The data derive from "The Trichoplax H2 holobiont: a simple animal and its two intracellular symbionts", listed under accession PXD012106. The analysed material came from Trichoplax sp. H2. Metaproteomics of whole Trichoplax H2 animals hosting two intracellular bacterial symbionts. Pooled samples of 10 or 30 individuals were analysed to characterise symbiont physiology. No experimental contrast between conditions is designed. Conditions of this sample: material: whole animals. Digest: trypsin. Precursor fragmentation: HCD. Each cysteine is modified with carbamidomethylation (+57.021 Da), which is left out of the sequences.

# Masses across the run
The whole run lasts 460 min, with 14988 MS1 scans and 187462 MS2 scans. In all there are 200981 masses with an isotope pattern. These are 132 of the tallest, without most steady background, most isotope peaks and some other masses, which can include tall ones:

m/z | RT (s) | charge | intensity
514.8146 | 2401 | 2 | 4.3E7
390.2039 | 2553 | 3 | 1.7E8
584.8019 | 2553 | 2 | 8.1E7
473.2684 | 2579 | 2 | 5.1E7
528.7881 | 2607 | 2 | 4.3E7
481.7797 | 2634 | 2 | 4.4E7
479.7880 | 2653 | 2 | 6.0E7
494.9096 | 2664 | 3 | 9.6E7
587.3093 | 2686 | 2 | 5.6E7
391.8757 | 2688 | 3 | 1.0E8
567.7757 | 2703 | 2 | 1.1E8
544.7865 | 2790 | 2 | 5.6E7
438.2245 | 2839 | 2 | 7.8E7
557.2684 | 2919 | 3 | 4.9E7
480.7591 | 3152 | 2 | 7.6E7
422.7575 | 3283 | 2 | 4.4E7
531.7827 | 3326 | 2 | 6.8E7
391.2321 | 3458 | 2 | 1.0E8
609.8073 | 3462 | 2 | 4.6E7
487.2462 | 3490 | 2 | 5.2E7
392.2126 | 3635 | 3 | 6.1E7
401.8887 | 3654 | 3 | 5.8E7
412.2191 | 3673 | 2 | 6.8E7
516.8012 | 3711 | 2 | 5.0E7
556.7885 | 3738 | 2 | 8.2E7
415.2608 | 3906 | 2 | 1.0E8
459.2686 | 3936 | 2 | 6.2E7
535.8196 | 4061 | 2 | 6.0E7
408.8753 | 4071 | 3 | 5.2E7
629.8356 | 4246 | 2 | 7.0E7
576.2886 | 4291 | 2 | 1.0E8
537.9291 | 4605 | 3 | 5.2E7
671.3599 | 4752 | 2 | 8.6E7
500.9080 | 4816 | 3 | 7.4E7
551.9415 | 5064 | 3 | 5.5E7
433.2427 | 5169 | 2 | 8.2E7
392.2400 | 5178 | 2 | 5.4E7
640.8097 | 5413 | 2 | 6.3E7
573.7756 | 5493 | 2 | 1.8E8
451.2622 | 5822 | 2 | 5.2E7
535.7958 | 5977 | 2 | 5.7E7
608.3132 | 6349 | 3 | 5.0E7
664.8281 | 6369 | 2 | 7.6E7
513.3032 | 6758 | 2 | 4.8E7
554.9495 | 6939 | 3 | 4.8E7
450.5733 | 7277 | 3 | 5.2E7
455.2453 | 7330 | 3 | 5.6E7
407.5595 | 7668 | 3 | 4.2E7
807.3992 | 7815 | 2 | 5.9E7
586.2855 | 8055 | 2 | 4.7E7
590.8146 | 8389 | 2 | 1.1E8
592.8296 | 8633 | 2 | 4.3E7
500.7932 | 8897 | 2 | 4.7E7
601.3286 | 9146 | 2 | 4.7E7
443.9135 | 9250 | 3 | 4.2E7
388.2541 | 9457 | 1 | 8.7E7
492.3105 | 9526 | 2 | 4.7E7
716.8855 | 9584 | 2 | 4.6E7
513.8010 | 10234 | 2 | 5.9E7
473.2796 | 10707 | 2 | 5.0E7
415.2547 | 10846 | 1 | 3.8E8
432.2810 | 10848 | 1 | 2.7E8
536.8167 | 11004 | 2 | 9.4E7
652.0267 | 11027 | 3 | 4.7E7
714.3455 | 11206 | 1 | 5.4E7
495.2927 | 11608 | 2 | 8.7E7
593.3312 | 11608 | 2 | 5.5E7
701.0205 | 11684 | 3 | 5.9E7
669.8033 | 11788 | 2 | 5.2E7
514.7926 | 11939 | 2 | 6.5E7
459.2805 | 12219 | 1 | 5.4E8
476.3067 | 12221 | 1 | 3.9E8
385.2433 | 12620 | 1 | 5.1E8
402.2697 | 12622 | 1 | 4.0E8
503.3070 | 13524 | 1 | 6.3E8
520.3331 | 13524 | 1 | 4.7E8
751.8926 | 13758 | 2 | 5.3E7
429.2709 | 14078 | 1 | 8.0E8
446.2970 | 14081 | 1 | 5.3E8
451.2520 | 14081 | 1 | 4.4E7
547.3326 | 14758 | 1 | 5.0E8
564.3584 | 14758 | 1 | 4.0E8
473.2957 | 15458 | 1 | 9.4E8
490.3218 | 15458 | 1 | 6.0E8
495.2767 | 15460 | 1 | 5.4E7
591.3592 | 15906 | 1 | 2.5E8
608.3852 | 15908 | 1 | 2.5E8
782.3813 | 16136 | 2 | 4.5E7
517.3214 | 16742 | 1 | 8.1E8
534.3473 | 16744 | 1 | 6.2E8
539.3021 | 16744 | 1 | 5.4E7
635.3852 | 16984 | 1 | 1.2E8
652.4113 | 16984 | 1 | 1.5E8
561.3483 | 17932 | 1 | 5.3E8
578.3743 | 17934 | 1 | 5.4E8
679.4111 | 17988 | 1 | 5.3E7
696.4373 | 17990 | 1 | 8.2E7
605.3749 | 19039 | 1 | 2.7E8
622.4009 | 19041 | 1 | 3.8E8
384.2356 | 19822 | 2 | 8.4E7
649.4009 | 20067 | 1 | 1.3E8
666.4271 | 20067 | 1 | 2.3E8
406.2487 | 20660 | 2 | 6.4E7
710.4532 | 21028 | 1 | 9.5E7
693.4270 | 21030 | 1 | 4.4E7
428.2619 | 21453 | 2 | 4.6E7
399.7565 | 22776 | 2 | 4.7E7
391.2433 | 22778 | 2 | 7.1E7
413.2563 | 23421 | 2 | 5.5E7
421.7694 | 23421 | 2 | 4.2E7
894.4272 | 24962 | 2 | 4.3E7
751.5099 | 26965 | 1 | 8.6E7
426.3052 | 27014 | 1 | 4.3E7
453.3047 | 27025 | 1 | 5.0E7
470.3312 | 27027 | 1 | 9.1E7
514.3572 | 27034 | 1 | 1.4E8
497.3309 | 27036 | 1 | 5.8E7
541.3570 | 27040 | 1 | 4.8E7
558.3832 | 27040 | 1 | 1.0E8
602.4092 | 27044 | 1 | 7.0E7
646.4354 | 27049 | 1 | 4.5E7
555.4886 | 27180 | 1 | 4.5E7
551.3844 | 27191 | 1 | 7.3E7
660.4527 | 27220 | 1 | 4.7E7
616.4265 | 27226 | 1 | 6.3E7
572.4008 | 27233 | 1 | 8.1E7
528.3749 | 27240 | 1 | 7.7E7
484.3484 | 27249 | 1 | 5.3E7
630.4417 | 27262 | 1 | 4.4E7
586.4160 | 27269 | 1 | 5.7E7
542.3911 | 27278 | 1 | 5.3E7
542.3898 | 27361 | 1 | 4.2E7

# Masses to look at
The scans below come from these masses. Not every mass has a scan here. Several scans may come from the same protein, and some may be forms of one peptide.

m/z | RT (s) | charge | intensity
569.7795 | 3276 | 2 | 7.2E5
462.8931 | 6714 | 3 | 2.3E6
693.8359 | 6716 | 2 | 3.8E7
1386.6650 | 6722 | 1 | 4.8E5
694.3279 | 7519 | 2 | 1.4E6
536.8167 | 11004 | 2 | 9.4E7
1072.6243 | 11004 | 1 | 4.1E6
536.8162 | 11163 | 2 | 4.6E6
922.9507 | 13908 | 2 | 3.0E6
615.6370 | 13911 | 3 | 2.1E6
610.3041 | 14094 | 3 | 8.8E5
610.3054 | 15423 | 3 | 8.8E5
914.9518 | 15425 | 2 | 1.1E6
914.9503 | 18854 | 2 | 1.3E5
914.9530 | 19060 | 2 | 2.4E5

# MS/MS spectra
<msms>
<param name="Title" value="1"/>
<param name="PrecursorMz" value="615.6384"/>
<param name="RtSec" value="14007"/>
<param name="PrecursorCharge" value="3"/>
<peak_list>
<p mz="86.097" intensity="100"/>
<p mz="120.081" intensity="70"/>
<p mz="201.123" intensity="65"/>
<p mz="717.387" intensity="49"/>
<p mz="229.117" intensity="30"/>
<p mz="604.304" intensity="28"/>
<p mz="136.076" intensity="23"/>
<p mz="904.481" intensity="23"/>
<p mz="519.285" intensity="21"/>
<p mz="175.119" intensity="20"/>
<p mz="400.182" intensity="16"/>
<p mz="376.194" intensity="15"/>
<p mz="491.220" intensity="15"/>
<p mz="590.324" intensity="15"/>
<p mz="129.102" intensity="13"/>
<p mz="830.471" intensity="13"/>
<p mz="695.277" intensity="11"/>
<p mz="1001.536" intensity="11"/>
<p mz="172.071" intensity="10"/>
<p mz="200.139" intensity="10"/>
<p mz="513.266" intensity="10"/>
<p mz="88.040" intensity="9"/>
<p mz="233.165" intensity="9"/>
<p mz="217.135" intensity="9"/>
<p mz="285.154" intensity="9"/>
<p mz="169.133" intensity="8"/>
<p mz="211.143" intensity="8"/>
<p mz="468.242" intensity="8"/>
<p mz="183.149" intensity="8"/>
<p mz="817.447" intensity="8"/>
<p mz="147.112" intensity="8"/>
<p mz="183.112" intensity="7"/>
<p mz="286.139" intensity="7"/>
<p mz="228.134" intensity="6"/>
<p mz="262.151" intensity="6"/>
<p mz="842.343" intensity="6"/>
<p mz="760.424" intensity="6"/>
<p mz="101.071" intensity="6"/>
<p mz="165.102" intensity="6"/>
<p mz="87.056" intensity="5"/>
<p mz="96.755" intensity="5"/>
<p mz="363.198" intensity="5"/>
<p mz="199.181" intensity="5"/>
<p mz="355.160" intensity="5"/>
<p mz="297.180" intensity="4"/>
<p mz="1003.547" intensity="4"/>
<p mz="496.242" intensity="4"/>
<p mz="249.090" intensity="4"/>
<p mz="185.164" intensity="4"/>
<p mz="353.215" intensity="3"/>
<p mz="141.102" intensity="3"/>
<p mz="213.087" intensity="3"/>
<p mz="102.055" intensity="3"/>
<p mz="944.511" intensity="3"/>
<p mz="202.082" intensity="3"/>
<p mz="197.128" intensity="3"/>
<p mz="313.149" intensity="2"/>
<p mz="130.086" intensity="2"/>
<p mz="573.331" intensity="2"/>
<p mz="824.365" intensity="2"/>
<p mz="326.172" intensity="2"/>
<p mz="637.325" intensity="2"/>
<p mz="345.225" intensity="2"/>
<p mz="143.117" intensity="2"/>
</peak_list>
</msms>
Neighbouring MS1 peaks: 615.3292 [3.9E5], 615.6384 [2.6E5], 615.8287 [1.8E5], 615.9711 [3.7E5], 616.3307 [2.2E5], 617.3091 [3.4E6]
What each peak is:
* 86.10 = Imm-L/I
* 87.06 = Imm-N
* 101.07 = Imm-Q
* 120.08 = Imm-F
* 175.12 = y1
* 202.08 = int(SGG)
* 228.13 = int(GGL)
* 249.09 = b2
* 262.15 = y2
* 363.20 = y3
* 519.29 = y5
* 590.32 = y6
* 695.28 = b6
* 760.42 = y8
* 817.45 = y9
* 842.34 = b7
* 904.48 = y10
* 1003.55 = y11
Candidate: M(ox)TFGQNFVSGGLAGVTSR
Estimated confidence: 0.99
Probable co-eluting peptide: DLGNILLDNSR/2 at m/z 615.33, with b2 229.12, b3 286.14, y3 376.19, b4 400.18, y4 491.22, b5 513.27, y5 604.30, y6 717.39, y7 830.47, y8 944.51, y9 1001.54

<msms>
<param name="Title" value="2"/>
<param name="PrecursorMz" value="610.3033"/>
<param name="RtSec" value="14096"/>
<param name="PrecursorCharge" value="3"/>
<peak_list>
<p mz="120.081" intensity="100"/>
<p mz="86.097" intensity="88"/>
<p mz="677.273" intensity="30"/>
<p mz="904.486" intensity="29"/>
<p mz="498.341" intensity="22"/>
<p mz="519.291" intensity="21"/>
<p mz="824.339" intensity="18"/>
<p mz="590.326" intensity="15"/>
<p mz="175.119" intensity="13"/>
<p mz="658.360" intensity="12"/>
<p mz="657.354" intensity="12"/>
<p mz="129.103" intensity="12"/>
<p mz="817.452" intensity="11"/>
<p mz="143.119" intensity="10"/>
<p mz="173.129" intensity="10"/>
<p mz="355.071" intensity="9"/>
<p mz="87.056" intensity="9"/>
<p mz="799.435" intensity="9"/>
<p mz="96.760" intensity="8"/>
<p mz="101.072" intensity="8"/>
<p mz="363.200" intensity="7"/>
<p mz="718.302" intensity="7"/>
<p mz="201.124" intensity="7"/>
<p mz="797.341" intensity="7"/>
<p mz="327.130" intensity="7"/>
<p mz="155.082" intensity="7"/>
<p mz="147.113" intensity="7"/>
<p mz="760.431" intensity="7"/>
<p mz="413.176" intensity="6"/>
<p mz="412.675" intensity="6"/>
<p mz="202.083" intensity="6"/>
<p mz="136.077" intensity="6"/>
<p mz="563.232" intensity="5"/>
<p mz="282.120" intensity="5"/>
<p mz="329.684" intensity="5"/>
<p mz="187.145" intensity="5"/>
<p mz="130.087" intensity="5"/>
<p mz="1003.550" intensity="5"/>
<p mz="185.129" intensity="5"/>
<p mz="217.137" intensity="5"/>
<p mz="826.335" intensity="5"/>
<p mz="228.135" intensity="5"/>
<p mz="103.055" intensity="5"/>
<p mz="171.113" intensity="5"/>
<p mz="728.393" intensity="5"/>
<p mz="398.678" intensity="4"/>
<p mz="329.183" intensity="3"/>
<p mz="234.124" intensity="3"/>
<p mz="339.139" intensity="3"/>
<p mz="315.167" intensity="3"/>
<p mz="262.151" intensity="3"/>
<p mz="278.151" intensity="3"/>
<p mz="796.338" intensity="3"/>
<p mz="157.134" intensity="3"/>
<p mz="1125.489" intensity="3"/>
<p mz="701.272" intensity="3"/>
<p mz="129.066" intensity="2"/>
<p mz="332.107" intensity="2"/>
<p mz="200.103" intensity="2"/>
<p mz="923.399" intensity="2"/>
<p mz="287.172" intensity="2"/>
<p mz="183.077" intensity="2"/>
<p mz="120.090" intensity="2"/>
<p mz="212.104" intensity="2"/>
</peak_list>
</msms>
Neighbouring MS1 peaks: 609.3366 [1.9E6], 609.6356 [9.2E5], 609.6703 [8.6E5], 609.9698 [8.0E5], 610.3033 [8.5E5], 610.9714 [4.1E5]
Relative to scan 1, the neutral mass is about 16.01 Da lighter. Recurring here: scan 1's y2, y3, y5, y6, y8, y9, y10 and y11.
What each peak is:
* 86.10 = Imm-L/I
* 87.06 = Imm-N
* 101.07 = Imm-Q
* 120.08 = Imm-F
* 129.07 = int(AG)
* 143.12 = int(GL-CO)
* 157.13 = int(LA-CO)
* 171.11 = int(GL)
* 173.13 = int(VT-CO)
* 175.12 = y1
* 185.13 = int(LA)
* 201.12 = int(VT)
* 202.08 = int(SGG)
* 228.14 = int(GGL)
* 262.15 = y2
* 315.17 = int(SGGL)
* 329.18 = int(AGVT)
* 363.20 = y3
* 519.29 = y5
* 590.33 = y6
* 760.43 = y8
* 799.44 = y9-H2O
* 817.45 = y9
* 904.49 = y10
* 1003.55 = y11
Candidate: MTFGQNFVSGGLAGVTSR
Estimated confidence: 0.99

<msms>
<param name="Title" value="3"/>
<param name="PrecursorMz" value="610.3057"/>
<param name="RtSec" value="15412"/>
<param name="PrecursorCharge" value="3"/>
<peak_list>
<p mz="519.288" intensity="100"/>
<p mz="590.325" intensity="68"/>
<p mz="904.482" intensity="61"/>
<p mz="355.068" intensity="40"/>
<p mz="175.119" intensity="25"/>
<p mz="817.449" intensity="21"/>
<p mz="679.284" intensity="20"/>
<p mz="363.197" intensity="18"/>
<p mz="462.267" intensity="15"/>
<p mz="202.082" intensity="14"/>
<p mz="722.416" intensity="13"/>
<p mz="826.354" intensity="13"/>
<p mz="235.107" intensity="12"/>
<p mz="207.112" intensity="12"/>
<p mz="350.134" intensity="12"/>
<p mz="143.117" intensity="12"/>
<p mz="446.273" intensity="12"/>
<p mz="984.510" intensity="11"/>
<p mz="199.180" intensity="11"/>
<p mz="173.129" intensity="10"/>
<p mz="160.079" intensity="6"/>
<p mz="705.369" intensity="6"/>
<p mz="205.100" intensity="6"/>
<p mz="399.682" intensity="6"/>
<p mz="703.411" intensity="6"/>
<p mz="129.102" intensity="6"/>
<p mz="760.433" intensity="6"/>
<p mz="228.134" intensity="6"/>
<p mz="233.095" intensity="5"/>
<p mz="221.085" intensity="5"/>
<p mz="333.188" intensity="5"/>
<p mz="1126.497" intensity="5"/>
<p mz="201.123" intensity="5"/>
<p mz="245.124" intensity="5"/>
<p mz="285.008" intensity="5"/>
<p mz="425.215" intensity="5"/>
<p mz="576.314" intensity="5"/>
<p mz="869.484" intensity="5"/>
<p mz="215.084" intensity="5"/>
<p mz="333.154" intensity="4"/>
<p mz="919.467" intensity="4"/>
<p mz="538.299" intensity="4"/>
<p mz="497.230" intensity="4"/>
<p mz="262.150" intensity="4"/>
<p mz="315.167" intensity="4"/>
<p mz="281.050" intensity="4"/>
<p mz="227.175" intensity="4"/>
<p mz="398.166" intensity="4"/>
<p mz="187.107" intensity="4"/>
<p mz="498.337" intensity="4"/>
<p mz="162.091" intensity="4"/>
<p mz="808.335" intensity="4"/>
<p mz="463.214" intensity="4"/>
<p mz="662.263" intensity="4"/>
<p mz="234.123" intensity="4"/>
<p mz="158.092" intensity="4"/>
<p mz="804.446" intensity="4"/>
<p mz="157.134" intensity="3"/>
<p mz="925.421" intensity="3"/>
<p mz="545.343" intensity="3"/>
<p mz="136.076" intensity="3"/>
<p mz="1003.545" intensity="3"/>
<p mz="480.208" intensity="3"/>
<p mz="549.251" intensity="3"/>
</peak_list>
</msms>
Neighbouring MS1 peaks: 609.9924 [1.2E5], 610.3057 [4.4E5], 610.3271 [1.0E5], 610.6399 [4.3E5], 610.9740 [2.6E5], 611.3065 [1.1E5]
Same precursor as scan 2, but 22 min later. Shared peaks include that scan's y2, y3, y5, y6, y8, y9, y10 and y11.
What each peak is:
* 158.09 = y1-NH3
* 173.13 = int(VT-CO)
* 175.12 = y1
* 187.11 = int(VS)
* 201.12 = int(VT)
* 202.08 = int(SGG)
* 205.10 = a2
* 215.08 = b2-H2O
* 228.13 = int(GGL)
* 233.10 = b2
* 245.12 = y2-NH3
* 262.15 = y2
* 315.17 = int(SGGL)
* 333.15 = int(FGQ)
* 363.20 = y3
* 462.27 = y4
* 519.29 = y5
* 590.33 = y6
* 662.26 = b6-NH3
* 679.28 = b6
* 703.41 = y7
* 760.43 = y8
* 817.45 = y9
* 826.35 = b7
* 904.48 = y10
* 925.42 = b8
* 1003.55 = y11
* 1126.50 = b11
Candidate: MTFGQNFVSGGLAGVTSR
Estimated confidence: 0.99
Probable co-eluting peptide: FSDFLALYSR/2 at m/z 609.81, with b2 235.11, b3 350.13, y3 425.22, y4 538.30, y6 722.42, y7 869.48, y8 984.51

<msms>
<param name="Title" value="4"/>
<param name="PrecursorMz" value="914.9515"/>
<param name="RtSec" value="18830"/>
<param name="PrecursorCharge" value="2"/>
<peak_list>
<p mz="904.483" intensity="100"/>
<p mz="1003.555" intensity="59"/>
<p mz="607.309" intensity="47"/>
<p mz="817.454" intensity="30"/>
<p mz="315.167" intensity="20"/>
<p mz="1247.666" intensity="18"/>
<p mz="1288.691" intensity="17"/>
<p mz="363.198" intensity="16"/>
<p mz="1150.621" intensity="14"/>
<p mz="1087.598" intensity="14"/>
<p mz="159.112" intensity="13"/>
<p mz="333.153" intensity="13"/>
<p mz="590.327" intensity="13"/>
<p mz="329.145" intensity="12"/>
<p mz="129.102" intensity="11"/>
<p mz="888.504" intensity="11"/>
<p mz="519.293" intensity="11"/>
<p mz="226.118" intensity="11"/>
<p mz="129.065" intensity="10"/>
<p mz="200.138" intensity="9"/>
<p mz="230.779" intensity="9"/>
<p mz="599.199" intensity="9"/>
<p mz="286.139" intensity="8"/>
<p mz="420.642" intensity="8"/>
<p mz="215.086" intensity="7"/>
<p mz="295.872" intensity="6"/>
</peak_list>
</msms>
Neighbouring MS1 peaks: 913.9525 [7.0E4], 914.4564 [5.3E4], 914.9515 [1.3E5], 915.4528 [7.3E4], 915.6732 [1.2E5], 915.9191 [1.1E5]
The same neutral mass as scan 2, in a different charge state, but 79 min later. The peaks in common include that scan's y3, y5, y6, y9, y10 and y11.
What each peak is:
* 129.07 = int(AG)
* 215.09 = b2-H2O
* 315.17 = int(SGGL)
* 333.15 = int(FGQ)
* 363.20 = y3
* 519.29 = y5
* 590.33 = y6
* 817.45 = y9
* 904.48 = y10
* 1003.56 = y11
* 1150.62 = y12
Candidate: MTFGQNFVSGGLAGVTSR
Estimated confidence: 0.90

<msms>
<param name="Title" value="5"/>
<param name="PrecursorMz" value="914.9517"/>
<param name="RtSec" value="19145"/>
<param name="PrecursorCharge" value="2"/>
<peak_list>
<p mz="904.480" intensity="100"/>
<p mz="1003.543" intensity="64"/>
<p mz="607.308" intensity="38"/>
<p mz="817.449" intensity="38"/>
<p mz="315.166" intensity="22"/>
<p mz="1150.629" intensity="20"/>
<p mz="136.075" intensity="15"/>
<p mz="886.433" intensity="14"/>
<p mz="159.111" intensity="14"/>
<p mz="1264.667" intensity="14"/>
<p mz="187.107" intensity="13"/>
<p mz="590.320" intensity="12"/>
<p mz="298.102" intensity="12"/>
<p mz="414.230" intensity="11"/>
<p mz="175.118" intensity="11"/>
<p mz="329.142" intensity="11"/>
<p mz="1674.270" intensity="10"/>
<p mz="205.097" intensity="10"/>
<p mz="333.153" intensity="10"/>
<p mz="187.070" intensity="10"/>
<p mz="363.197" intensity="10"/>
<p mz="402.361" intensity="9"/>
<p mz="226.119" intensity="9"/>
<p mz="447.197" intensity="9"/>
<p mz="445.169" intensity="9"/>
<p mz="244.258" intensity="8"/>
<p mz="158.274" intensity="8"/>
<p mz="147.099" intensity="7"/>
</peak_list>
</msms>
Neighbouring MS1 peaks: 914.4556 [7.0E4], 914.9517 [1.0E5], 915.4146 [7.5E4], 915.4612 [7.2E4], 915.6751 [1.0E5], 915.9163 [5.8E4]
Same precursor as scan 4, but 5 min later. Recurring here: scan 4's y3, y6, y9, y10, y11 and y12.
What each peak is:
* 159.11 = int(VS-CO)
* 175.12 = y1
* 187.11 = int(VS)
* 205.10 = a2
* 315.17 = int(SGGL)
* 333.15 = int(FGQ)
* 363.20 = y3
* 447.20 = int(FGQN)
* 590.32 = y6
* 817.45 = y9
* 904.48 = y10
* 1003.54 = y11
* 1150.63 = y12
* 1264.67 = y13
Candidate: MTFGQNFVSGGLAGVTSR
Estimated confidence: 0.90

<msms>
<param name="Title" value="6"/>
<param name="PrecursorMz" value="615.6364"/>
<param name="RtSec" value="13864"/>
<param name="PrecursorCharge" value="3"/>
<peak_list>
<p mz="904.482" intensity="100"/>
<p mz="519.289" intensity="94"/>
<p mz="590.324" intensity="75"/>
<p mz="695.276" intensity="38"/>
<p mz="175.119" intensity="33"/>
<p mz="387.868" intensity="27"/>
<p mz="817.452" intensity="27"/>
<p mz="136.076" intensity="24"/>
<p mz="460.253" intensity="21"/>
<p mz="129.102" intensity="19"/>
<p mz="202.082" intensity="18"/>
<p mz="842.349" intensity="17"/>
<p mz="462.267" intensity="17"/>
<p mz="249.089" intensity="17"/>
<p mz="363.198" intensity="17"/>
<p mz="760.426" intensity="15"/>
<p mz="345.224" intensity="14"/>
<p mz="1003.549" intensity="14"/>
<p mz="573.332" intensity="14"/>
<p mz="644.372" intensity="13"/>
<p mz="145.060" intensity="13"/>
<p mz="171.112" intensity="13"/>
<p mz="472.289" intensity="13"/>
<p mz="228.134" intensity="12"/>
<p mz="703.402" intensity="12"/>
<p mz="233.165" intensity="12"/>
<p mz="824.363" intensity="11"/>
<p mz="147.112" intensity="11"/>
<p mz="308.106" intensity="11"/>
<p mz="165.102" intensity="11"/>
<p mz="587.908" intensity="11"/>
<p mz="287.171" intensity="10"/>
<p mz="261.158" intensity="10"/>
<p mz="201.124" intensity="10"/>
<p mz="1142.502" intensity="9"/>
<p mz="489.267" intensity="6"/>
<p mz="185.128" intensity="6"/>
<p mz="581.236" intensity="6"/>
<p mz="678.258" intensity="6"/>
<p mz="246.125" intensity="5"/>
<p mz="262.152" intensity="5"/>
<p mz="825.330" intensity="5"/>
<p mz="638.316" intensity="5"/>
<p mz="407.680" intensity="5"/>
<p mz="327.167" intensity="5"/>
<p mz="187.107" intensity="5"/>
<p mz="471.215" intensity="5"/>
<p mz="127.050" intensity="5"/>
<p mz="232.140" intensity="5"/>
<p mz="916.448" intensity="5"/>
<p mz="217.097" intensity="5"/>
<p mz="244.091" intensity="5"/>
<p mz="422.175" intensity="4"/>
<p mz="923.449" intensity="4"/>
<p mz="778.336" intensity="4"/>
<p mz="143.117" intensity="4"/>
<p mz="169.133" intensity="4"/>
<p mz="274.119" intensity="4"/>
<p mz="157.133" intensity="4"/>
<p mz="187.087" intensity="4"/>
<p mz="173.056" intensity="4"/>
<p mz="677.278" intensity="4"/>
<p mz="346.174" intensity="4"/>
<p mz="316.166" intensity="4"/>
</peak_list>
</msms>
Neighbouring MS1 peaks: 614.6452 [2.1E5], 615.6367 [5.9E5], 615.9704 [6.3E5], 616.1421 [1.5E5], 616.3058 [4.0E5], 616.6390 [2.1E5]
Same precursor as scan 1, but 2 min earlier. The peaks in common include that scan's y2, y3, y5, y6, y8, y9, y10 and y11.
What each peak is:
* 127.05 = int(SG-H2O)
* 143.12 = int(GL-CO)
* 145.06 = int(SG)
* 157.13 = int(LA-CO)
* 171.11 = int(GL)
* 175.12 = y1
* 185.13 = int(LA)
* 187.11 = int(VS)
* 201.12 = int(VT)
* 202.08 = int(SGG)
* 228.13 = int(GGL)
* 249.09 = b2
* 262.15 = y2
* 346.17 = y3-NH3
* 363.20 = y3
* 462.27 = y4
* 519.29 = y5
* 581.24 = b5
* 590.32 = y6
* 678.26 = b6-NH3
* 695.28 = b6
* 703.40 = y7
* 760.43 = y8
* 817.45 = y9
* 825.33 = b7-NH3
* 842.35 = b7
* 904.48 = y10
* 1003.55 = y11
* 1142.50 = b11
Candidate: M(ox)TFGQNFVSGGLAGVTSR
Estimated confidence: 0.99

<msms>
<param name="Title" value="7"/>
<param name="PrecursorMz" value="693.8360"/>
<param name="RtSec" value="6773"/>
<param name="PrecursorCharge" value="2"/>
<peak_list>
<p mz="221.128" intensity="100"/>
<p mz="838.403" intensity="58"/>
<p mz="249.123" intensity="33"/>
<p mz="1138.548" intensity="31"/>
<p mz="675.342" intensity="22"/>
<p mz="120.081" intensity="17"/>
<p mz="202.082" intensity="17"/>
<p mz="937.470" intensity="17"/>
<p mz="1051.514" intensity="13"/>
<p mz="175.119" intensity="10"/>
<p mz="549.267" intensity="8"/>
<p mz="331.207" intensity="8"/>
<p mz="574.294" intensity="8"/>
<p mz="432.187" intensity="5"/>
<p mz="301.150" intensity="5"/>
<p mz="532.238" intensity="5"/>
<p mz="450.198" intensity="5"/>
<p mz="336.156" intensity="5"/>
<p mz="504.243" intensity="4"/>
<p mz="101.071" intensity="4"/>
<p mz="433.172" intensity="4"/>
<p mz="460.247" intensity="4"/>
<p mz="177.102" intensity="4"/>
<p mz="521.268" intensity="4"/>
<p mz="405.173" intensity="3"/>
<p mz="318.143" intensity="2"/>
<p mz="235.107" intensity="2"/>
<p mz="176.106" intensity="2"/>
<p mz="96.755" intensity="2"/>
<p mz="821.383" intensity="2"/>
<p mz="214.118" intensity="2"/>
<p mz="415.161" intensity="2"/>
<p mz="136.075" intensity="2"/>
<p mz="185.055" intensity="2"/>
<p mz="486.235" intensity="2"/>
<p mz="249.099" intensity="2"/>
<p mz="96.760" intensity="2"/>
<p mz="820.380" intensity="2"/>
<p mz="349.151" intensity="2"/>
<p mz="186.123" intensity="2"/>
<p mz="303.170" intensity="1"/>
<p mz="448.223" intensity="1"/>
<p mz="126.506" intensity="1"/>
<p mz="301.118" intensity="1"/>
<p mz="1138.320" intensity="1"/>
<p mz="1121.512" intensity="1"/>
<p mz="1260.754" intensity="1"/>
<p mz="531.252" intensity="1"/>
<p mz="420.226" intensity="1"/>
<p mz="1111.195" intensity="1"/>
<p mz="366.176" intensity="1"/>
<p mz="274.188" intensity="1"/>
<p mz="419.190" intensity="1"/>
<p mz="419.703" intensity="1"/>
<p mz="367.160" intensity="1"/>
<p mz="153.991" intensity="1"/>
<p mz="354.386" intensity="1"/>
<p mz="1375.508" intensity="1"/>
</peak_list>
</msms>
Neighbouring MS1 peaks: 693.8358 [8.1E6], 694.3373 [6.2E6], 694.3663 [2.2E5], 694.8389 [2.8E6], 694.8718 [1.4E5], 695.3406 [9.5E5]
What each peak is:
* 120.08 = Imm-F
* 136.08 = Imm-Y
* 175.12 = y1
* 186.12 = int(NV-CO)
* 202.08 = int(SN)
* 214.12 = int(NV)
* 221.13 = a2
* 235.11 = int(FS)
* 249.12 = b2
* 274.19 = y2
* 301.15 = int(SNV)
* 318.14 = b3-H2O
* 331.21 = y3
* 336.16 = b3
* 349.15 = int(FSN)
* 419.70 = y7²⁺
* 432.19 = b4-H2O
* 433.17 = b4-NH3
* 450.20 = b4
* 460.25 = y4
* 521.27 = a5
* 531.25 = b5-H2O
* 532.24 = b5-NH3
* 549.27 = b5
* 574.29 = y5
* 675.34 = y6
* 821.38 = y7-NH3
* 838.40 = y7
* 937.47 = y8
* 1051.51 = y9
* 1121.51 = y10-NH3
* 1138.55 = y10
Candidate: TFSNVYTNEGVR
Estimated confidence: 0.99

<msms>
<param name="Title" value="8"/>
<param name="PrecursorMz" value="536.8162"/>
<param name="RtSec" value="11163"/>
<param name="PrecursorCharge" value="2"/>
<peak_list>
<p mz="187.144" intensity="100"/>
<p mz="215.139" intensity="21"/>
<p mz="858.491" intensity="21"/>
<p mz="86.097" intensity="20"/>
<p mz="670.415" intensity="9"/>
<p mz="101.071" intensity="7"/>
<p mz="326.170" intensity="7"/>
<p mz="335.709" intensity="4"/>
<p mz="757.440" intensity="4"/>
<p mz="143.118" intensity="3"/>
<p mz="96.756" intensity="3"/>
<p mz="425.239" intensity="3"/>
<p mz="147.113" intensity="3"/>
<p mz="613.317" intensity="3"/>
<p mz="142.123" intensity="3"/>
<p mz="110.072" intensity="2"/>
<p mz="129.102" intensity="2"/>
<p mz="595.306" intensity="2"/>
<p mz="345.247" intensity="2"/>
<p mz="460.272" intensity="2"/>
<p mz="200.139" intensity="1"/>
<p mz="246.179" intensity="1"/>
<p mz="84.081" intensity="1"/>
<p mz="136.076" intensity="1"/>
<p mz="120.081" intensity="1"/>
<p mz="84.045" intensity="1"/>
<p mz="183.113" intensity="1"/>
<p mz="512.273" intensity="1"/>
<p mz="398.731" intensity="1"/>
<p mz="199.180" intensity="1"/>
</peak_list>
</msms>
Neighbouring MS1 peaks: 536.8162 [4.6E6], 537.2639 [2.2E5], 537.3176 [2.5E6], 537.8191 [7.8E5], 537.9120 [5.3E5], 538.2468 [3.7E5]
What each peak is:
* 84.08 = Imm-K-NH3
* 86.10 = Imm-L/I
* 129.10 = y1-H2O
* 147.11 = y1
* 187.14 = a2
* 215.14 = b2
* 246.18 = y2
* 326.17 = int(PLD)
* 335.71 = y6²⁺
* 345.25 = y3
* 425.24 = int(PLDV)
* 460.27 = y4
* 670.42 = y6
* 757.44 = y7
* 858.49 = y8
Candidate: TITSPLDVVK
Estimated confidence: 0.99

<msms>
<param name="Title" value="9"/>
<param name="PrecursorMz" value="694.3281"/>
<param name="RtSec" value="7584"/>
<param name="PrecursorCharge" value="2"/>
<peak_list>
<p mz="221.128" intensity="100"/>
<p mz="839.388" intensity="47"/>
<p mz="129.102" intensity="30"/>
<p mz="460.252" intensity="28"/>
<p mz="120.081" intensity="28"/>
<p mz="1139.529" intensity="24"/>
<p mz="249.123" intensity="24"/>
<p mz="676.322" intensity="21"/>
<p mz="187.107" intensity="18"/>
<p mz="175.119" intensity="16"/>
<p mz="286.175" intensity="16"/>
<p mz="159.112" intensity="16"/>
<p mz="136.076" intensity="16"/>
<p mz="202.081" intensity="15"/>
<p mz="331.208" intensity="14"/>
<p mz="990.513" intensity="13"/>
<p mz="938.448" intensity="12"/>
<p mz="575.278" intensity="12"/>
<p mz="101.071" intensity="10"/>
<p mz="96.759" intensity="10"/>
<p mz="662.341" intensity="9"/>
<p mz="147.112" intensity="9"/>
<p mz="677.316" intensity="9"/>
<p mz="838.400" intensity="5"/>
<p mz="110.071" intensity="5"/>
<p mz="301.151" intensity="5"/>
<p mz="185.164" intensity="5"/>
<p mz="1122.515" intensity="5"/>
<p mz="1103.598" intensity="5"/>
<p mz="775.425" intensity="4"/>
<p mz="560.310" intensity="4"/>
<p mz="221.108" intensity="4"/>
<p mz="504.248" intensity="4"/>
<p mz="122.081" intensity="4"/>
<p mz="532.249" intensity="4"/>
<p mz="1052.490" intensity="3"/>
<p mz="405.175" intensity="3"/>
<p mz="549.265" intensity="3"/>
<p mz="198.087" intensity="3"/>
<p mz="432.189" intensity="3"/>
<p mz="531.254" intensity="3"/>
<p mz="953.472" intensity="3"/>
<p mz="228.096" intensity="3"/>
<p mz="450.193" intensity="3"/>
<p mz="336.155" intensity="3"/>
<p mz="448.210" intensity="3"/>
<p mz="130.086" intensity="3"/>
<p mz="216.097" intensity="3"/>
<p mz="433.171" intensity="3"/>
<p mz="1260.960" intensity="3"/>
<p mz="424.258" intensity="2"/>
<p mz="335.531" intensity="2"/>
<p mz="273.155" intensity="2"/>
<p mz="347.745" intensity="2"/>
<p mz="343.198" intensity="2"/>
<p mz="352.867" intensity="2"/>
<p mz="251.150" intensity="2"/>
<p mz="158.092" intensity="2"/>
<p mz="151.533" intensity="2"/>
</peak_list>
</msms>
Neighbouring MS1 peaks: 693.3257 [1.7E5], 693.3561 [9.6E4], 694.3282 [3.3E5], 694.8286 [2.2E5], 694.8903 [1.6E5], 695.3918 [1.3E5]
Against scan 7, the neutral mass is about 0.98 Da heavier. Recurring here: that scan's b2, b3, b4, b5, y1, y3 and y4. Shifted by that mass: scan 7's y5 to 575.28, y6 to 676.32, y7 to 839.39, y8 to 938.45, y9 to 1052.49.
What each peak is:
* 120.08 = Imm-F
* 136.08 = Imm-Y
* 158.09 = y1-NH3
* 175.12 = y1
* 202.08 = int(SN)
* 221.13 = a2
* 249.12 = b2
* 301.15 = int(SNV)
* 331.21 = y3
* 336.16 = b3
* 432.19 = b4-H2O
* 433.17 = b4-NH3
* 450.19 = b4
* 460.25 = y4
* 531.25 = b5-H2O
* 549.27 = b5
* 575.28 = y5
* 676.32 = y6
* 839.39 = y7
* 938.45 = y8
* 1052.49 = y9
* 1122.52 = y10-NH3
* 1139.53 = y10
Candidate: TFSNVYTN(deam)EGVR
Estimated confidence: 0.99

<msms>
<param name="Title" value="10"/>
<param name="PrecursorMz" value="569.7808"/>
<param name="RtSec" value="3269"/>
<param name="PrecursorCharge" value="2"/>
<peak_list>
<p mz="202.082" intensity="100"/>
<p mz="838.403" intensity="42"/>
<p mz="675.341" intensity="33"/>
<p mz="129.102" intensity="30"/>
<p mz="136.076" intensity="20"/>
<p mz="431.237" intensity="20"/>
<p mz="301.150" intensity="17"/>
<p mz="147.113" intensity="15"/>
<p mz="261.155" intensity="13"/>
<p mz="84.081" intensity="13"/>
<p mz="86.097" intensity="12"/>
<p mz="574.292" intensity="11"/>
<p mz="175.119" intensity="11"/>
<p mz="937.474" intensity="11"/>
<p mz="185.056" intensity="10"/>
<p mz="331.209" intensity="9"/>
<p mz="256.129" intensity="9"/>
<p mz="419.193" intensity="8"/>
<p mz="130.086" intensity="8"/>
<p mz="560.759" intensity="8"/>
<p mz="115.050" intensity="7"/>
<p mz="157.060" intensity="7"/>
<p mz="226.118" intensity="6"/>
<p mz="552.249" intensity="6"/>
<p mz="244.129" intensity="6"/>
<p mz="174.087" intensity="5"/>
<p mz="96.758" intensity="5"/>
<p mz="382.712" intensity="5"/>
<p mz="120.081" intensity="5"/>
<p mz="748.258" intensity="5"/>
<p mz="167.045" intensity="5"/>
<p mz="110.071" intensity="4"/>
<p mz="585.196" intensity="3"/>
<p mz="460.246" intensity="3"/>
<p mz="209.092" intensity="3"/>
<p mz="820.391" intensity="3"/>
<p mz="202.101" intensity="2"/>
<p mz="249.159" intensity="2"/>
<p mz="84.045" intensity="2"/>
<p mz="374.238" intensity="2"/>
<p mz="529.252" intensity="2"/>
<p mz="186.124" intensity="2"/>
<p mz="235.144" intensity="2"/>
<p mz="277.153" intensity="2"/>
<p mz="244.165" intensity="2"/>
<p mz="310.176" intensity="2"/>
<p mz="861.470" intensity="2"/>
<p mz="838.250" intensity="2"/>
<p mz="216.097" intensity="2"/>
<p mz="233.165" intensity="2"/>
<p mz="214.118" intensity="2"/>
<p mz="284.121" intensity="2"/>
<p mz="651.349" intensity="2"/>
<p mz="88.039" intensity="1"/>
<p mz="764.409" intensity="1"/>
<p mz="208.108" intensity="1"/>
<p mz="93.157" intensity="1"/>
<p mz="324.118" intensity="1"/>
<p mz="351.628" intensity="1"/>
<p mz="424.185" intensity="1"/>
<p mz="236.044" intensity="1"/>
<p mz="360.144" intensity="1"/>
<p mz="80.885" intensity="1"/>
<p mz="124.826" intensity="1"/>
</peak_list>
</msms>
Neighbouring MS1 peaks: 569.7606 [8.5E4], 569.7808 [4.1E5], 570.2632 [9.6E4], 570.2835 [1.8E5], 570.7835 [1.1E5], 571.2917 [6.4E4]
Against scan 7, this peptide measures about 248.11 Da lighter. Shared peaks include that scan's y1, y3, y4, y5, y6, y7 and y8. Moved by the same mass: that scan's b4 to 202.08 (b2 here), b5 to 301.15 (b3 here).
What each peak is:
* 84.05 = Imm-E-H2O
* 136.08 = Imm-Y
* 174.09 = a2
* 175.12 = y1
* 185.06 = b2-NH3
* 186.12 = int(NV-CO)
* 202.08 = b2
* 214.12 = int(NV)
* 216.10 = int(TN)
* 284.12 = b3-NH3
* 301.15 = b3
* 331.21 = y3
* 460.25 = y4
* 574.29 = y5
* 675.34 = y6
* 820.39 = y7-H2O
* 838.40 = y7
* 937.47 = y8
Candidate: SNVYTNEGVR
Estimated confidence: 0.99

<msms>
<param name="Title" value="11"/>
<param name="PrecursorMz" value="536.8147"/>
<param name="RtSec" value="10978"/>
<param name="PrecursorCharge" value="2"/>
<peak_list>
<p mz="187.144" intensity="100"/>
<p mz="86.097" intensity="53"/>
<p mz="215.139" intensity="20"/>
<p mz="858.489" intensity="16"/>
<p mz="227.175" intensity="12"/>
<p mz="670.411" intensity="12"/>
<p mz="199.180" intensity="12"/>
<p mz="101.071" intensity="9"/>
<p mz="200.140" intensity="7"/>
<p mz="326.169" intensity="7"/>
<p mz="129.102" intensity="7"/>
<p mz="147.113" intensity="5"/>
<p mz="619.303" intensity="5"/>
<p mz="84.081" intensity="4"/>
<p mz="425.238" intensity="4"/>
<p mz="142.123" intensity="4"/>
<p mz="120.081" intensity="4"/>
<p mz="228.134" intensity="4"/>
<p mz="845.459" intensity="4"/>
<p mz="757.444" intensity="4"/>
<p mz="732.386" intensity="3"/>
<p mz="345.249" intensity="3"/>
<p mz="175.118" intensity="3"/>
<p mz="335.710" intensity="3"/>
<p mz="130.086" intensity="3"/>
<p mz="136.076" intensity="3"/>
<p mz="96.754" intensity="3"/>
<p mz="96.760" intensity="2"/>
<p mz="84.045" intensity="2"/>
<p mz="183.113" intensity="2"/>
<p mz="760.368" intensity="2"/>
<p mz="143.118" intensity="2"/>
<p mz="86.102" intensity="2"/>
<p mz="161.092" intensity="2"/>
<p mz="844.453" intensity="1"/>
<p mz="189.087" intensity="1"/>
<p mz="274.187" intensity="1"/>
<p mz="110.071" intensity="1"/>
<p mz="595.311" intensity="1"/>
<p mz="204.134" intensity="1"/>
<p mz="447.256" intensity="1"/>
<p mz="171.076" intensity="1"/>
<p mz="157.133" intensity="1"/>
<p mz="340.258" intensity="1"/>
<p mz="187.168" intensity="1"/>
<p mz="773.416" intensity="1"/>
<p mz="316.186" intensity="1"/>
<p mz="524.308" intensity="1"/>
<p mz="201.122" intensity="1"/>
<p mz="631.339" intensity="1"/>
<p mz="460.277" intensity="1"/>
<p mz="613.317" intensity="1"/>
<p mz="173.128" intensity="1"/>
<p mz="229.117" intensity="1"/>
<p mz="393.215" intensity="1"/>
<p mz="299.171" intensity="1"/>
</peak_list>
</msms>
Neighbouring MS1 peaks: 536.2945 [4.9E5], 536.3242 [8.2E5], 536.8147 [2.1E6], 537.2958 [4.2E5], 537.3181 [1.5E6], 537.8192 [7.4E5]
The same precursor as scan 8, but 3 min earlier. Recurring here: scan 8's b2, y1, y3, y4, y6, y6²⁺, y7 and y8.
What each peak is:
* 84.08 = Imm-K-NH3
* 86.10 = Imm-L/I
* 129.10 = y1-H2O
* 130.09 = y1-NH3
* 147.11 = y1
* 161.09 = int(TS-CO)
* 171.08 = int(TS-H2O)
* 187.14 = a2
* 189.09 = int(TS)
* 201.12 = int(LD-CO)
* 215.14 = b2
* 229.12 = int(LD)
* 316.19 = b3
* 326.17 = int(PLD)
* 335.71 = y6²⁺
* 345.25 = y3
* 425.24 = int(PLDV)
* 460.28 = y4
* 524.31 = int(PLDVV)
* 670.41 = y6
* 757.44 = y7
* 858.49 = y8
Candidate: TITSPLDVVK
Estimated confidence: 0.99

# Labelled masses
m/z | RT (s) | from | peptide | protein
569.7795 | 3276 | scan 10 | SNVYTNEGVR | Solute carrier family 25 member 43 (B3RW99)
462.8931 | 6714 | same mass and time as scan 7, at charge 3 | TFSNVYTNEGVR | Solute carrier family 25 member 43 (B3RW99)
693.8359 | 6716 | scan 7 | TFSNVYTNEGVR | Solute carrier family 25 member 43 (B3RW99)
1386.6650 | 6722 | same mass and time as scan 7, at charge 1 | TFSNVYTNEGVR | Solute carrier family 25 member 43 (B3RW99)
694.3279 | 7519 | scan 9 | TFSNVYTN(deam)EGVR | Solute carrier family 25 member 43 (B3RW99)
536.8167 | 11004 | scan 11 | TITSPLDVVK | Solute carrier family 25 member 43 (B3RW99)
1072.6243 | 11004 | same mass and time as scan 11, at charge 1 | TITSPLDVVK | Solute carrier family 25 member 43 (B3RW99)
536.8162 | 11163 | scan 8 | TITSPLDVVK | Solute carrier family 25 member 43 (B3RW99)
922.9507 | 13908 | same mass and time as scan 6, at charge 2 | M(ox)TFGQNFVSGGLAGVTSR | Solute carrier family 25 member 43 (B3RW99)
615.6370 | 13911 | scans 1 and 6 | M(ox)TFGQNFVSGGLAGVTSR | Solute carrier family 25 member 43 (B3RW99)
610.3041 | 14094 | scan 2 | MTFGQNFVSGGLAGVTSR | Solute carrier family 25 member 43 (B3RW99)
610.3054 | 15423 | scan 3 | MTFGQNFVSGGLAGVTSR | Solute carrier family 25 member 43 (B3RW99)
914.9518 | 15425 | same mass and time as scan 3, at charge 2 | MTFGQNFVSGGLAGVTSR | Solute carrier family 25 member 43 (B3RW99)
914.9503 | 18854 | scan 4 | MTFGQNFVSGGLAGVTSR | Solute carrier family 25 member 43 (B3RW99)
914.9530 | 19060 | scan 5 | MTFGQNFVSGGLAGVTSR | Solute carrier family 25 member 43 (B3RW99)

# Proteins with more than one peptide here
- Scans 1, 2, 3, 4, 5, 6, 7, 8, 9, 10 and 11: 4 peptides of Solute carrier family 25 member 43 (TRIADDRAFT_36034, B3RW99, Trichoplax adhaerens). These scans cover residues 10-37 and 54-65 of its 333 residues.